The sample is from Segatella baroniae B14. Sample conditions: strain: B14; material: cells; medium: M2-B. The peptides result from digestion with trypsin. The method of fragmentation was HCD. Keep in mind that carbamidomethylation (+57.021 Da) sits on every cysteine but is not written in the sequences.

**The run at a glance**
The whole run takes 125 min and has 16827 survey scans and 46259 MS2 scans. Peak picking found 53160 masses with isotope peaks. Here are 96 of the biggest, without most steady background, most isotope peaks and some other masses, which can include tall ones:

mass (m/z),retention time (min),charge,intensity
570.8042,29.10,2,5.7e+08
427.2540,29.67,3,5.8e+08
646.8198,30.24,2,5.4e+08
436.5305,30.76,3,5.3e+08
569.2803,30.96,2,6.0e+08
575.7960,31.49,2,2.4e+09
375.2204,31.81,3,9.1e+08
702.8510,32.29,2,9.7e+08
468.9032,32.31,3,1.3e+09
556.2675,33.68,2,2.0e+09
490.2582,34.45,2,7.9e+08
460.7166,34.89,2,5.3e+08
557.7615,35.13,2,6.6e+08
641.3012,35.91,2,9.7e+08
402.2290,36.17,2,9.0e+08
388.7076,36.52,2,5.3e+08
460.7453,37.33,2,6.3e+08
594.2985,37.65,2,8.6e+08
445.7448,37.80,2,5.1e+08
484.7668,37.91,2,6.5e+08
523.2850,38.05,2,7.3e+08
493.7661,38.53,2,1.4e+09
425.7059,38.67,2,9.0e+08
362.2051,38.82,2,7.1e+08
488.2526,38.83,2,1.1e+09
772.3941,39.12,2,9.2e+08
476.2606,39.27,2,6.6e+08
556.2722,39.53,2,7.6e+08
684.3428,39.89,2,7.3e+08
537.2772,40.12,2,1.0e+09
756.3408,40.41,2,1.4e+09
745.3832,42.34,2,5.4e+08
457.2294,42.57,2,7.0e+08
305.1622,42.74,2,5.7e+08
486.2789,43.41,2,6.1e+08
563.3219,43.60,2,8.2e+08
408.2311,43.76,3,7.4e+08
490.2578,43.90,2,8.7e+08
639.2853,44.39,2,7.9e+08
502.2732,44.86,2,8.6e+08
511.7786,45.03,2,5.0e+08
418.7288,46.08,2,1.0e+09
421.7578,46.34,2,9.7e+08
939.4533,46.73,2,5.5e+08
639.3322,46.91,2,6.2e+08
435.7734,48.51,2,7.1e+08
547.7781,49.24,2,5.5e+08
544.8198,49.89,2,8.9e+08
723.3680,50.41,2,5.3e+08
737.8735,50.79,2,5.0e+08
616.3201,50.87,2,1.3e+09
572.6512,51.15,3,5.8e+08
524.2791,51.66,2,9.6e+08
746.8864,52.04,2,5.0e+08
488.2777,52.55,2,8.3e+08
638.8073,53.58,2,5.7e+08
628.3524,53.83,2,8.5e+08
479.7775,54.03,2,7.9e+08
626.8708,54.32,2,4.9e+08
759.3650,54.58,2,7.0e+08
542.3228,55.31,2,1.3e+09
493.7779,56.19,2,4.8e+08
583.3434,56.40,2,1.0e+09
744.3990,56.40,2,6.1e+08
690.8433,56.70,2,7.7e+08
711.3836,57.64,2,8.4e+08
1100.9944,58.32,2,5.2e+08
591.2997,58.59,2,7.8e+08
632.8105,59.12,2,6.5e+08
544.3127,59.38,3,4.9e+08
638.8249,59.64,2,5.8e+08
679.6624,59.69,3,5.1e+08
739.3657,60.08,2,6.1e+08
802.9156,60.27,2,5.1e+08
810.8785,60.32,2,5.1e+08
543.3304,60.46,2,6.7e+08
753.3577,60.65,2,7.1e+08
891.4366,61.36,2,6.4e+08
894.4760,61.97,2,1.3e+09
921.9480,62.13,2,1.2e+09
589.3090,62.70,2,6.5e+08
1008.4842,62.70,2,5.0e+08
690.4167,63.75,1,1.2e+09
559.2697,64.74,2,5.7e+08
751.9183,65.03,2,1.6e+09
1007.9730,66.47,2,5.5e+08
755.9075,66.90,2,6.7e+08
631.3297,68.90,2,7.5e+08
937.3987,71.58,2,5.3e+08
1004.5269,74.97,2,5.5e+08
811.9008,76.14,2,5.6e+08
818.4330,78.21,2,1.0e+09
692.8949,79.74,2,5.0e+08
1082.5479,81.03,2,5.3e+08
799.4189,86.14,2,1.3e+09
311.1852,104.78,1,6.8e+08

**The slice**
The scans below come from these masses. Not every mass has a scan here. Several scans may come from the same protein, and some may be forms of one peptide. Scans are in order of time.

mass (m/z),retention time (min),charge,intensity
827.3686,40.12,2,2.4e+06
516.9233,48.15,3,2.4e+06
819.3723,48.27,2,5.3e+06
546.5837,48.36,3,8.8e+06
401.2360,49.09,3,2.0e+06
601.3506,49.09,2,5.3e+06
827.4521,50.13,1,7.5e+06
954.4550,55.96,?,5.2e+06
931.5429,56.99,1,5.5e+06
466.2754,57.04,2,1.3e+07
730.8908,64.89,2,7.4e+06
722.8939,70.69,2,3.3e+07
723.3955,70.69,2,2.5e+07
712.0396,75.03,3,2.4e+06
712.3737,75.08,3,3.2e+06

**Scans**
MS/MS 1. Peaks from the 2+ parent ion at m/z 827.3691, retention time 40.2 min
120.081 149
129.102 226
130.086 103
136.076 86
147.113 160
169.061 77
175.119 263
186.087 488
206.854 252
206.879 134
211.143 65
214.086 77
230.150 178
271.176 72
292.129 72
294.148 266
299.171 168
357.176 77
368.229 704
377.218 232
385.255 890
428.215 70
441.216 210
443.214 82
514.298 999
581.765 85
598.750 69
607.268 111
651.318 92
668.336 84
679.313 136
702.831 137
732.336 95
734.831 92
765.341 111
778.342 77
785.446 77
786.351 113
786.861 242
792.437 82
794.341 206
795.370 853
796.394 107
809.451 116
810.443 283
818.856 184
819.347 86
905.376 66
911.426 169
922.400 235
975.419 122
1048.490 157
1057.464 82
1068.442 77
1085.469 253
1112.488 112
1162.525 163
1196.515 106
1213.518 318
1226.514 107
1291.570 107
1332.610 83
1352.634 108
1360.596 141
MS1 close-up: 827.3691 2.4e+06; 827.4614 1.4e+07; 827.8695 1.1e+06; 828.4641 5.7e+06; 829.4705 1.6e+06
Fragment ions:
mz,ion
795.370,p-CH4SO²⁺
186.087,b2
1213.518,b10
294.148,y2
1085.469,b9
922.400,b8
377.218,y3-CH4SO
129.102,y1-H2O
441.216,y3
794.341,b7
818.856,p-NH3²⁺
230.150,y2-CH4SO
911.426,y7-CH4SO
299.171,b3
1162.525,y9-CH4SO
147.113,y1
1048.490,y8-CH4SO
120.081,F immonium
1360.596,b11
702.831,y11-CH4SO²⁺
679.313,b6
975.419,y7
1112.488,y8
607.268,b10²⁺
1226.514,y9
1291.570,y10-CH4SO
796.394,y6-CH4SO
1196.515,b10-NH3
130.086,y1-NH3
732.336,y5
734.831,y11²⁺
651.318,a6
136.076,Y immonium
668.336,y5-CH4SO
1057.464,a9
1068.442,b9-NH3
357.176,NLE internal
169.061,b2-NH3
271.176,a3
428.215,b4
598.750,b10-NH3²⁺
905.376,b8-NH3
Top hit: ANLENHDQYQFM(+15.99)K
Posterior probability: 99%
Source protein: Uncharacterized protein (PBR_1709, D8DV93, Segatella baroniae)

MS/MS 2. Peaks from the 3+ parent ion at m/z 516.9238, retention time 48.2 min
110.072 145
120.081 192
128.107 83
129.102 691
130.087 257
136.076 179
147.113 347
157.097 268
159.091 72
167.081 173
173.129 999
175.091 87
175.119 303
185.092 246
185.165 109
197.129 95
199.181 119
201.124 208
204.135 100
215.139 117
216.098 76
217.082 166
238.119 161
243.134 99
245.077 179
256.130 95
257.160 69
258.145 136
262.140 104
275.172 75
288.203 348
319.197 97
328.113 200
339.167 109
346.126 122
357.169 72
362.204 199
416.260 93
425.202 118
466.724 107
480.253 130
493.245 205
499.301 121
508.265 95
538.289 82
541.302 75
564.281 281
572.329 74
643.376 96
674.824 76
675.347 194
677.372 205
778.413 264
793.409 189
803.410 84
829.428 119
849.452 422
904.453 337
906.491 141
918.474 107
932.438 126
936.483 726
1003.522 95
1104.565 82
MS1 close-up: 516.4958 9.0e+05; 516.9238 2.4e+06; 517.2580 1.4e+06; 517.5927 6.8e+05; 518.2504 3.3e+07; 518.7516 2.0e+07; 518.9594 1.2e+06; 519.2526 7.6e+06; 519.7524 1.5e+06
Fragment ions:
mz,ion
173.129,a2
129.102,y1-H2O
147.113,y1
904.453,y7
130.087,y1-NH3
201.124,b2
328.113,DET-H2O internal
675.347,y5
136.076,Y immonium
110.072,H immonium
480.253,TQHL internal
346.126,DET internal
425.202,y3
262.140,y2
1003.522,y8
803.410,y6
1104.565,y9
538.289,y4
674.824,y11²⁺
Top hit: TVDETVTQHLYDK
Posterior probability: 99%
Source protein: Uncharacterized protein (PBR_1709, D8DV93, Segatella baroniae)

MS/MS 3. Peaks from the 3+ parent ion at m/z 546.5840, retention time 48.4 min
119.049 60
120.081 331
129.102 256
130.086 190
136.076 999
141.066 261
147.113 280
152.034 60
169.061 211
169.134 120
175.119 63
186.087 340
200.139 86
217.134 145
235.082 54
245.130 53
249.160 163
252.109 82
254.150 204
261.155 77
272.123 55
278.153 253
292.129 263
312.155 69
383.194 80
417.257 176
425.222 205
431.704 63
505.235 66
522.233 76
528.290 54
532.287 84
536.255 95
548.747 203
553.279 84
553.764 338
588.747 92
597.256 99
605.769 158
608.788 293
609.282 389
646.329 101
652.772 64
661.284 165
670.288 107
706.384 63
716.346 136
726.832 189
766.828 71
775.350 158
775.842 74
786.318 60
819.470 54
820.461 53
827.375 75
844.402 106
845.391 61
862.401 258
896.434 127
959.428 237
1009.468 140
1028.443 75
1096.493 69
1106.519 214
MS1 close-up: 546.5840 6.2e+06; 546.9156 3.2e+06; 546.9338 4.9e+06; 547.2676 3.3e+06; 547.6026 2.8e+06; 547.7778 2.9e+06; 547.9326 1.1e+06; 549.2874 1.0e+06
Relative to scan 1, the neutral mass is about 15.99 Da lighter. The peaks in common include scan 1's b2 and y1. Shifted by that mass: scan 1's y2 to 278.153, y3 to 425.222, y5 to 716.346, y7 to 959.428, y8 to 1096.493.
Fragment ions:
mz,ion
136.076,Y immonium
186.087,b2
120.081,F immonium
147.113,y1
129.102,y1-H2O
278.153,y2
959.428,y7
169.061,b2-NH3
425.222,y3
548.747,y8²⁺
130.086,y1-NH3
726.832,y11²⁺
661.284,y10-H2O²⁺
605.769,y9²⁺
716.346,y5
670.288,y10²⁺
844.402,y6
597.256,y9-NH3²⁺
536.255,y4-NH3
553.279,y4
252.109,NH internal
827.375,y6-NH3
1096.493,y8
Top hit: ANLENHDQYQFMK
Posterior probability: 99%
Source protein: Uncharacterized protein (PBR_1709, D8DV93, Segatella baroniae)
Probably mixed in: GAYIQPFSENDKNR/3 at m/z 546.93, with y1 175.119, b3 292.129, y3 417.257, y4 532.287, y5 646.329, y7 862.401, y8 1009.468, y9 1106.519

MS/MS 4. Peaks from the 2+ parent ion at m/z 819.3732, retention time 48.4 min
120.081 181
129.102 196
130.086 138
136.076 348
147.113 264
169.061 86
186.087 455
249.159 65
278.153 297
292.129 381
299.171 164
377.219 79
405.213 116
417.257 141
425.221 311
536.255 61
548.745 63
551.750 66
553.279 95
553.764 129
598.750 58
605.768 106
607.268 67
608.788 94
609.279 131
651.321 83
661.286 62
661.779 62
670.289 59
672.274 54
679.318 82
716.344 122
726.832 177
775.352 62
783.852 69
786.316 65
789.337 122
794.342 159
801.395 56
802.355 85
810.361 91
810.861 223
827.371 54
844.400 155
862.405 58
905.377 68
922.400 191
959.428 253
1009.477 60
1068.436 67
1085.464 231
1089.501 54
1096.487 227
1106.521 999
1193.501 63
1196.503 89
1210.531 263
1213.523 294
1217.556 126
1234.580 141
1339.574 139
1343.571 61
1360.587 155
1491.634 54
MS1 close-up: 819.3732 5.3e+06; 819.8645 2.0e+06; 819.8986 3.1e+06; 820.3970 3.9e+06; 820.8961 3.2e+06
Same neutral mass as scan 3, in a different charge state and at about the same time. Recurring here: scan 3's y5, y6, y7, y8, y8²⁺, y9²⁺, y10²⁺ and y11²⁺.
Fragment ions:
mz,ion
186.087,b2
136.076,Y immonium
425.221,y3
278.153,y2
1213.523,b10
147.113,y1
1210.531,y9
959.428,y7
1085.464,b9
1096.487,y8
810.861,p-NH3²⁺
129.102,y1-H2O
922.400,b8
120.081,F immonium
726.832,y11²⁺
299.171,b3
794.342,b7
844.400,y6
1360.587,b11
1339.574,y10
130.086,y1-NH3
716.344,y5
605.768,y9²⁺
553.279,y4
810.361,p-H2O²⁺
1196.503,b10-NH3
169.061,b2-NH3
651.321,a6
679.318,b6
783.852,y12²⁺
905.377,b8-NH3
607.268,b10²⁺
1068.436,b9-NH3
548.745,y8²⁺
1193.501,y9-NH3
661.286,y10-H2O²⁺
661.779,y10-NH3²⁺
536.255,y4-NH3
1343.571,b11-NH3
670.289,y10²⁺
598.750,b10-NH3²⁺
827.371,y6-NH3
1491.634,b12
Top hit: ANLENHDQYQFMK
Posterior probability: 99%
Source protein: Uncharacterized protein (PBR_1709, D8DV93, Segatella baroniae)
Probably mixed in: GAYIQPFSENDKNR/2 at m/z 819.90, with b3 292.129, b4 405.213, y3 417.257, y7 862.405, y9 1106.521, y10 1234.580

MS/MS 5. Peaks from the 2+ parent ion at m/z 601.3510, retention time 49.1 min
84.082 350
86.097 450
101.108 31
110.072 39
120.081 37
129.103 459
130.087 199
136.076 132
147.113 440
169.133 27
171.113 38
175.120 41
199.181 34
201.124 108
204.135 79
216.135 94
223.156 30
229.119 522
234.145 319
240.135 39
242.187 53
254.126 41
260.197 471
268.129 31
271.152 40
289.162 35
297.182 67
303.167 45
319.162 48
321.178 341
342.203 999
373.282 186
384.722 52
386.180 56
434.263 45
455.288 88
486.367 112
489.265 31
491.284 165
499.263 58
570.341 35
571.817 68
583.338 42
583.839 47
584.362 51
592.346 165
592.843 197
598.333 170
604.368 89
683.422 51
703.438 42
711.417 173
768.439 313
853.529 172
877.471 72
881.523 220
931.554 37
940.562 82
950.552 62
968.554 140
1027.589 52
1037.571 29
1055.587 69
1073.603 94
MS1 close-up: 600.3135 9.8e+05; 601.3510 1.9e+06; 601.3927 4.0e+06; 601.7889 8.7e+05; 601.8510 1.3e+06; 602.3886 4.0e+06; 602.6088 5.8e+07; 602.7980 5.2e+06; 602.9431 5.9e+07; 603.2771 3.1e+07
Fragment ions:
mz,ion
229.119,DI internal
129.103,y1-H2O
86.097,L/I immonium
147.113,y1
84.082,K-NH3 immonium
321.178,y3
234.145,y2
768.439,b7
881.523,b8
130.087,y1-NH3
592.843,p-NH3²⁺
711.417,b6
853.529,a8
598.333,b5
592.346,p-H2O²⁺
491.284,y5
968.554,b9
201.124,LS internal
216.135,y2-H2O
604.368,y6
940.562,a9
1055.587,b10
950.552,b9-H2O
499.263,b4
386.180,b3
384.722,b7²⁺
1027.589,a10
683.422,a6
434.263,y4
303.167,y3-H2O
703.438,y7
254.126,b2-NH3
271.152,b2
171.113,LG internal
931.554,y9
570.341,a5
101.108,K immonium
1037.571,b10-H2O
Top hit: NRDIVLGLSSK
Posterior probability: 99%
Source protein: Uncharacterized protein (PBR_1709, D8DV93, Segatella baroniae)

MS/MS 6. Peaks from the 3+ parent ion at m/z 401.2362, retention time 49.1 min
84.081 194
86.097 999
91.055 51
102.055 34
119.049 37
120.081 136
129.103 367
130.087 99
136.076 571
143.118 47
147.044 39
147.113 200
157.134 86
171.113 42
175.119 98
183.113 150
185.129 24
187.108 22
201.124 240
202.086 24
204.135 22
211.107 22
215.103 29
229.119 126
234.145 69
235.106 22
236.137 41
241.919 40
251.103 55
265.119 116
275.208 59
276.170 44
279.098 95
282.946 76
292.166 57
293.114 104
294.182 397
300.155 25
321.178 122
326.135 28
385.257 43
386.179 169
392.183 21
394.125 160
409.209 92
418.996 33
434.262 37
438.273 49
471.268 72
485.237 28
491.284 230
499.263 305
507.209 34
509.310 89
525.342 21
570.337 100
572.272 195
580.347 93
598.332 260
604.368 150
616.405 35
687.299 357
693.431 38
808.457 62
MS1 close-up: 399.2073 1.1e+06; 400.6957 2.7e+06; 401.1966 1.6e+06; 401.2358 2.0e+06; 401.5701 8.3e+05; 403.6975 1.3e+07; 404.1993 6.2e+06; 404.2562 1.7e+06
The same neutral mass as scan 5, in a different charge state and at about the same time. The peaks in common include that scan's b4, b5, y1, y2, y3, y4, y5 and y6.
Fragment ions:
mz,ion
86.097,L/I immonium
129.103,y1-H2O
499.263,b4
598.332,b5
491.284,y5
147.113,y1
84.081,K-NH3 immonium
386.179,b3
604.368,y6
321.178,y3
570.337,a5
130.087,y1-NH3
471.268,a4
234.145,y2
434.262,y4
Top hit: NRDIVLGLSSK
Posterior probability: 99%
Source protein: Uncharacterized protein (PBR_1709, D8DV93, Segatella baroniae)
Probably mixed in: YEVDLAAYKK/3 at m/z 400.55, with y2 275.208, b2 293.114, b3 392.183, y3 438.273, b4 507.209, y4 509.310, y5 580.347, y6 693.431, y7 808.457

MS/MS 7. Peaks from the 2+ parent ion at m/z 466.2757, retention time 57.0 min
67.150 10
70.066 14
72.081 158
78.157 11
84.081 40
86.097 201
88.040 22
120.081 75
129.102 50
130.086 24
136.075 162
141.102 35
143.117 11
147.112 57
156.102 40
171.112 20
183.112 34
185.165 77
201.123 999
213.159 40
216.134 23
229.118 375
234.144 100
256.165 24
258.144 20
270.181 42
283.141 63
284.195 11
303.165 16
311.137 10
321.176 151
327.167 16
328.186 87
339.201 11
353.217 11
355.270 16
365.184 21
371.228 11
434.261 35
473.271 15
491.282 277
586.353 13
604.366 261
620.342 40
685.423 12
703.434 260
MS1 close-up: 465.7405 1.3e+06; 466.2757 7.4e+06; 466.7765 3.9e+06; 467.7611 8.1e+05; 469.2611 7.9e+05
Against scan 6, this peptide measures about 270.15 Da lighter. Recurring here: that scan's y1, y2, y3, y4, y5 and y6. Moved by the same mass: scan 6's b4 to 229.118 (b2 here), b5 to 328.186 (b3 here).
Fragment ions:
mz,ion
201.123,a2
229.118,b2
491.282,y5
604.366,y6
703.434,y7
86.097,L/I immonium
72.081,V immonium
321.176,y3
234.144,y2
328.186,b3
185.165,IV-CO internal
147.112,y1
129.102,y1-H2O
270.181,VLG internal
84.081,K-NH3 immonium
213.159,IV internal
434.261,y4
130.086,y1-NH3
216.134,y2-H2O
88.040,a1
258.144,GLS internal
171.112,LG internal
303.165,y3-H2O
473.271,y5-H2O
586.353,y6-H2O
685.423,y7-H2O
143.117,LG-CO internal
371.228,LGLS internal
284.195,LGL internal
Top hit: DIVLGLSSK
Posterior probability: 99%
Source protein: Uncharacterized protein (PBR_1709, D8DV93, Segatella baroniae)

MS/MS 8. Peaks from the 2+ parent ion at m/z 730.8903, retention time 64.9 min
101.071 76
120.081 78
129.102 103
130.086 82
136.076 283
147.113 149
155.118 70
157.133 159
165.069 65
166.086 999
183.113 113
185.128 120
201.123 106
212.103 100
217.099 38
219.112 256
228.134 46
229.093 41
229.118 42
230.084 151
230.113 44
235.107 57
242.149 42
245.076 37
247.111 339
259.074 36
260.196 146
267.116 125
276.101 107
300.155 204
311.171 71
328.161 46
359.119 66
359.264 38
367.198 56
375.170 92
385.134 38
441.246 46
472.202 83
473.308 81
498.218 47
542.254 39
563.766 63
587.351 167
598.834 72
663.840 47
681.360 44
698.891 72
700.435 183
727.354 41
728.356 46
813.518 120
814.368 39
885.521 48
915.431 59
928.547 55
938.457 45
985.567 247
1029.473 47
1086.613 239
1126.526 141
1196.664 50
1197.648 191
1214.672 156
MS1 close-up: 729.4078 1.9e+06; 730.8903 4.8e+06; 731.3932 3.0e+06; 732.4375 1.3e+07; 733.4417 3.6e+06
Fragment ions:
mz,ion
247.111,b2
985.567,y9
1086.613,y10
1197.648,y11-NH3
700.435,y6
587.351,y5
1214.672,y11
147.113,y1
260.196,y2
813.518,y7
183.113,b2-CH4SO
129.102,y1-H2O
375.170,b3
130.086,y1-NH3
473.308,y4
101.071,Q immonium
698.891,p-CH4SO²⁺
598.834,y11-H2O²⁺
311.171,b3-CH4SO
928.547,y8
1196.664,y11-H2O
441.246,LNNV internal
328.161,NNV internal
681.360,y12²⁺
359.264,y3
Top hit: VM(+15.99)QTGDILNNVLK
Posterior probability: 99%
Source protein: Uncharacterized protein (PBR_1709, D8DV93, Segatella baroniae)
Probably mixed in: FSVPNTSSFGGGFR/2 at m/z 730.35, with b2 235.107, y7 727.354, y9 915.431, y10 1029.473, y11 1126.526

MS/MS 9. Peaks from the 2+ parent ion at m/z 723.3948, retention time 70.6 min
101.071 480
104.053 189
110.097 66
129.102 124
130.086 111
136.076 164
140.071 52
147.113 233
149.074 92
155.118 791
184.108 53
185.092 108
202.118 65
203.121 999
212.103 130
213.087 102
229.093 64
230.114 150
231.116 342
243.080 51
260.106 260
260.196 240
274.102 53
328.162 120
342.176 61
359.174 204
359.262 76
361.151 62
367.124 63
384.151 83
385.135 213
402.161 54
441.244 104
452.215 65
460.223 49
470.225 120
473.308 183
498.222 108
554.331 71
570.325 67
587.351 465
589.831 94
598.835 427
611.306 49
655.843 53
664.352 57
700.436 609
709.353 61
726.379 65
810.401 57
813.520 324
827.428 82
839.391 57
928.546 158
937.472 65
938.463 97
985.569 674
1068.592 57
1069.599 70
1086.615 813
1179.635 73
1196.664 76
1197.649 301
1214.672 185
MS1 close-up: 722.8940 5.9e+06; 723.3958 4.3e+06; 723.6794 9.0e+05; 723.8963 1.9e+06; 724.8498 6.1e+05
Fragment ions:
mz,ion
203.121,a2
1086.615,y10
985.569,y9
700.436,y6
101.071,Q immonium
587.351,y5
598.835,y11-H2O²⁺
231.116,b2
813.520,y7
1197.649,y11-NH3
260.106,MQ internal
260.196,y2
147.113,y1
359.174,b3
104.053,M immonium
1214.672,y11
473.308,y4
928.546,y8
230.114,QT internal
212.103,QT-H2O internal
129.102,y1-H2O
328.162,NNV internal
130.086,y1-NH3
441.244,LNNV internal
359.262,y3
1196.664,y11-H2O
570.325,y5-NH3
202.118,QT-CO internal
229.093,NN internal
361.151,MQT internal
342.176,LNN internal
664.352,y12-H2O²⁺
402.161,QTGD internal
274.102,TGD internal
460.223,b4
Top hit: VMQTGDILNNVLK isolated at M+1
Posterior probability: 99%
Source protein: Uncharacterized protein (PBR_1709, D8DV93, Segatella baroniae)

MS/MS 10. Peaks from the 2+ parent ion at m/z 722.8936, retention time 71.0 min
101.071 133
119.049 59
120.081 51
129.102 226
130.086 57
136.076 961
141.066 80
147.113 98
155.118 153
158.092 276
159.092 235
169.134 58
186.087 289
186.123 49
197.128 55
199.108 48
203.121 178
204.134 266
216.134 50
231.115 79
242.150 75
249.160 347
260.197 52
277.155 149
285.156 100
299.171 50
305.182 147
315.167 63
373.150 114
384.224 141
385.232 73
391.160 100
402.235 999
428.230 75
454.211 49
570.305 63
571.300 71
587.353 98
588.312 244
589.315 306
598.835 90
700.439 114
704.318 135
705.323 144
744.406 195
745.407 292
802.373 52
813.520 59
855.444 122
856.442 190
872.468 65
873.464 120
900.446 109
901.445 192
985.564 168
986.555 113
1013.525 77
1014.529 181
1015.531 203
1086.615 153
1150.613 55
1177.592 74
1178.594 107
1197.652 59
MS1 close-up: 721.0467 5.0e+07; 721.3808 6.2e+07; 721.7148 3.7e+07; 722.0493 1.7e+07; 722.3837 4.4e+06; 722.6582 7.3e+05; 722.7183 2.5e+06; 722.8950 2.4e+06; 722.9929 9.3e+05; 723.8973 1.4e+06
Compared with scan 8, this peptide measures about 15.99 Da lighter. Shared peaks include scan 8's y1, y2, y5, y6, y7, y9 and y10. Shifted by that mass: that scan's b2 to 231.115.
Fragment ions:
mz,ion
129.102,y1-H2O
203.121,a2
985.564,y9
1086.615,y10
101.071,Q immonium
700.439,y6
147.113,y1
587.353,y5
598.835,y11-H2O²⁺
231.115,b2
1197.652,y11-NH3
813.520,y7
130.086,y1-NH3
260.197,y2
Top hit: VMQTGDILNNVLK
Posterior probability: 90%
Source protein: Uncharacterized protein (PBR_1709, D8DV93, Segatella baroniae)

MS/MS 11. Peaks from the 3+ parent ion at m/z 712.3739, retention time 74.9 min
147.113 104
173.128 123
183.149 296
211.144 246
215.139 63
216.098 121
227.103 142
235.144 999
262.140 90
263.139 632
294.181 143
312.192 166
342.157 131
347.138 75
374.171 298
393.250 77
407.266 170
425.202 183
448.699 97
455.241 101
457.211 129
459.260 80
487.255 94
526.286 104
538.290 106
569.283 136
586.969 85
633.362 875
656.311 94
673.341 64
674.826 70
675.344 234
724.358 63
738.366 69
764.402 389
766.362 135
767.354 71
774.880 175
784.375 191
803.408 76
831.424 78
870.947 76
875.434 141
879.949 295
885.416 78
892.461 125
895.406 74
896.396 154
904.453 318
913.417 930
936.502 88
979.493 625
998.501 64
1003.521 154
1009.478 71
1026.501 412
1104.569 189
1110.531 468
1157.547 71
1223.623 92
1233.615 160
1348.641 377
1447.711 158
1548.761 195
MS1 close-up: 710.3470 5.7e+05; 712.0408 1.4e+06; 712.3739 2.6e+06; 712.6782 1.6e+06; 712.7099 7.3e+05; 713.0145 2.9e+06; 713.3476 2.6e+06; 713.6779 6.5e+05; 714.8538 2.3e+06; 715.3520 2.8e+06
Fragment ions:
mz,ion
235.144,a2
263.139,b2
1348.641,y11
904.453,y7
879.949,y15²⁺
675.344,y5
1548.761,y13
1104.569,y9
425.202,y3
774.880,y13²⁺
312.192,PLT internal
1233.615,y10
1447.711,y12
1003.521,y8
294.181,PLT-H2O internal
766.362,y13-NH3²⁺
538.290,y4
526.286,PLTVD internal
147.113,y1
262.140,y2
936.502,y16²⁺
586.969,y15³⁺
831.424,y14²⁺
870.947,y15-H2O²⁺
803.408,y6
674.826,y11²⁺
724.358,y12²⁺
Top hit: YVLPLTVDETVTQHLYDK isolated at M+1
Posterior probability: 99%
Source protein: Uncharacterized protein (PBR_1709, D8DV93, Segatella baroniae)

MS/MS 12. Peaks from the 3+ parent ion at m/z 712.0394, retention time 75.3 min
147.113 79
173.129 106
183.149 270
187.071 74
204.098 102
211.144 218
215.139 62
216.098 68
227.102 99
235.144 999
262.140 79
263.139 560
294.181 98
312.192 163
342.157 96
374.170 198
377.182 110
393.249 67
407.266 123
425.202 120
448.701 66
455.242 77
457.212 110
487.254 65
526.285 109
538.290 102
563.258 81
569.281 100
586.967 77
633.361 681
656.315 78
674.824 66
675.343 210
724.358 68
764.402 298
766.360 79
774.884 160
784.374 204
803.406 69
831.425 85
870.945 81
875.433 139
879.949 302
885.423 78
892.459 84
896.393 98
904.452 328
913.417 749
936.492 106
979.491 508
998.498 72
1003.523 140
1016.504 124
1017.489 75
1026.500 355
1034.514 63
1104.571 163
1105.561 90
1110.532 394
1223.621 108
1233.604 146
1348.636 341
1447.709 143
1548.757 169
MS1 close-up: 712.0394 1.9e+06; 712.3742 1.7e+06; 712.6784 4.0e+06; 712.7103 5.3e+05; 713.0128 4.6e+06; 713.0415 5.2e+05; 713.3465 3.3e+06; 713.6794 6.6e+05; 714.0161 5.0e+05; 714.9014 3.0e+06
Compared with scan 2, the neutral mass is about 585.35 Da heavier. The peaks in common include scan 2's y3, y4, y5, y6, y7, y8, y9 and y11²⁺.
Fragment ions:
mz,ion
235.144,a2
263.139,b2
1348.636,y11
904.452,y7
879.949,y15²⁺
183.149,LP-CO internal
211.144,LP internal
675.343,y5
1548.757,y13
1104.571,y9
312.192,PLT internal
774.884,y13²⁺
1233.604,y10
1447.709,y12
1003.523,y8
425.202,y3
526.285,PLTVD internal
936.492,y16²⁺
204.098,y3-H2O²⁺
538.290,y4
294.181,PLT-H2O internal
831.425,y14²⁺
870.945,y15-H2O²⁺
262.140,y2
147.113,y1
766.360,y13-NH3²⁺
586.967,y15³⁺
803.406,y6
724.358,y12²⁺
674.824,y11²⁺
215.139,LT internal
Top hit: YVLPLTVDETVTQHLYDK
Posterior probability: 99%
Source protein: Uncharacterized protein (PBR_1709, D8DV93, Segatella baroniae)
Probably mixed in: FGHLNSQEIMSQMPEFIK/3 at m/z 712.68, with b3 342.157, y3 407.266, b4 455.242, b5 569.281, y5 633.361, b6 656.315, y6 764.402, b7 784.374, y7 892.459, b8 913.417, y8 979.491, b9 1026.500, y9 1110.532, y10 1223.621

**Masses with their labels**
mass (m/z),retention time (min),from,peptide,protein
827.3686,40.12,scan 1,ANLENHDQYQFM(+15.99)K,Uncharacterized protein (D8DV93)
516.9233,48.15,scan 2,TVDETVTQHLYDK,Uncharacterized protein (D8DV93)
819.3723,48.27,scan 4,ANLENHDQYQFMK,Uncharacterized protein (D8DV93)
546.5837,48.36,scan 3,ANLENHDQYQFMK,Uncharacterized protein (D8DV93)
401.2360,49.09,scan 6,NRDIVLGLSSK,Uncharacterized protein (D8DV93)
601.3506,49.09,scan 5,NRDIVLGLSSK,Uncharacterized protein (D8DV93)
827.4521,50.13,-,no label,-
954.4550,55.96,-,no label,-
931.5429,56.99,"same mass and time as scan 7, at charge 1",DIVLGLSSK,Uncharacterized protein (D8DV93)
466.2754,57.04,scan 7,DIVLGLSSK,Uncharacterized protein (D8DV93)
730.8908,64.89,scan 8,VM(+15.99)QTGDILNNVLK,Uncharacterized protein (D8DV93)
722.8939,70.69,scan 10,VMQTGDILNNVLK,Uncharacterized protein (D8DV93)
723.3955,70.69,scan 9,VMQTGDILNNVLK isolated at M+1,Uncharacterized protein (D8DV93)
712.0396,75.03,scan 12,YVLPLTVDETVTQHLYDK,Uncharacterized protein (D8DV93)
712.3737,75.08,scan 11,YVLPLTVDETVTQHLYDK isolated at M+1,Uncharacterized protein (D8DV93)

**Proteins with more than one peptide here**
- Scans 1, 2, 3, 4, 5, 6, 7, 8, 9, 10, 11 and 12: 6 peptides of Uncharacterized protein (PBR_1709, D8DV93, Segatella baroniae). These scans cover residues 133-145, 179-196, 201-211 and 216-228 of its 840 residues.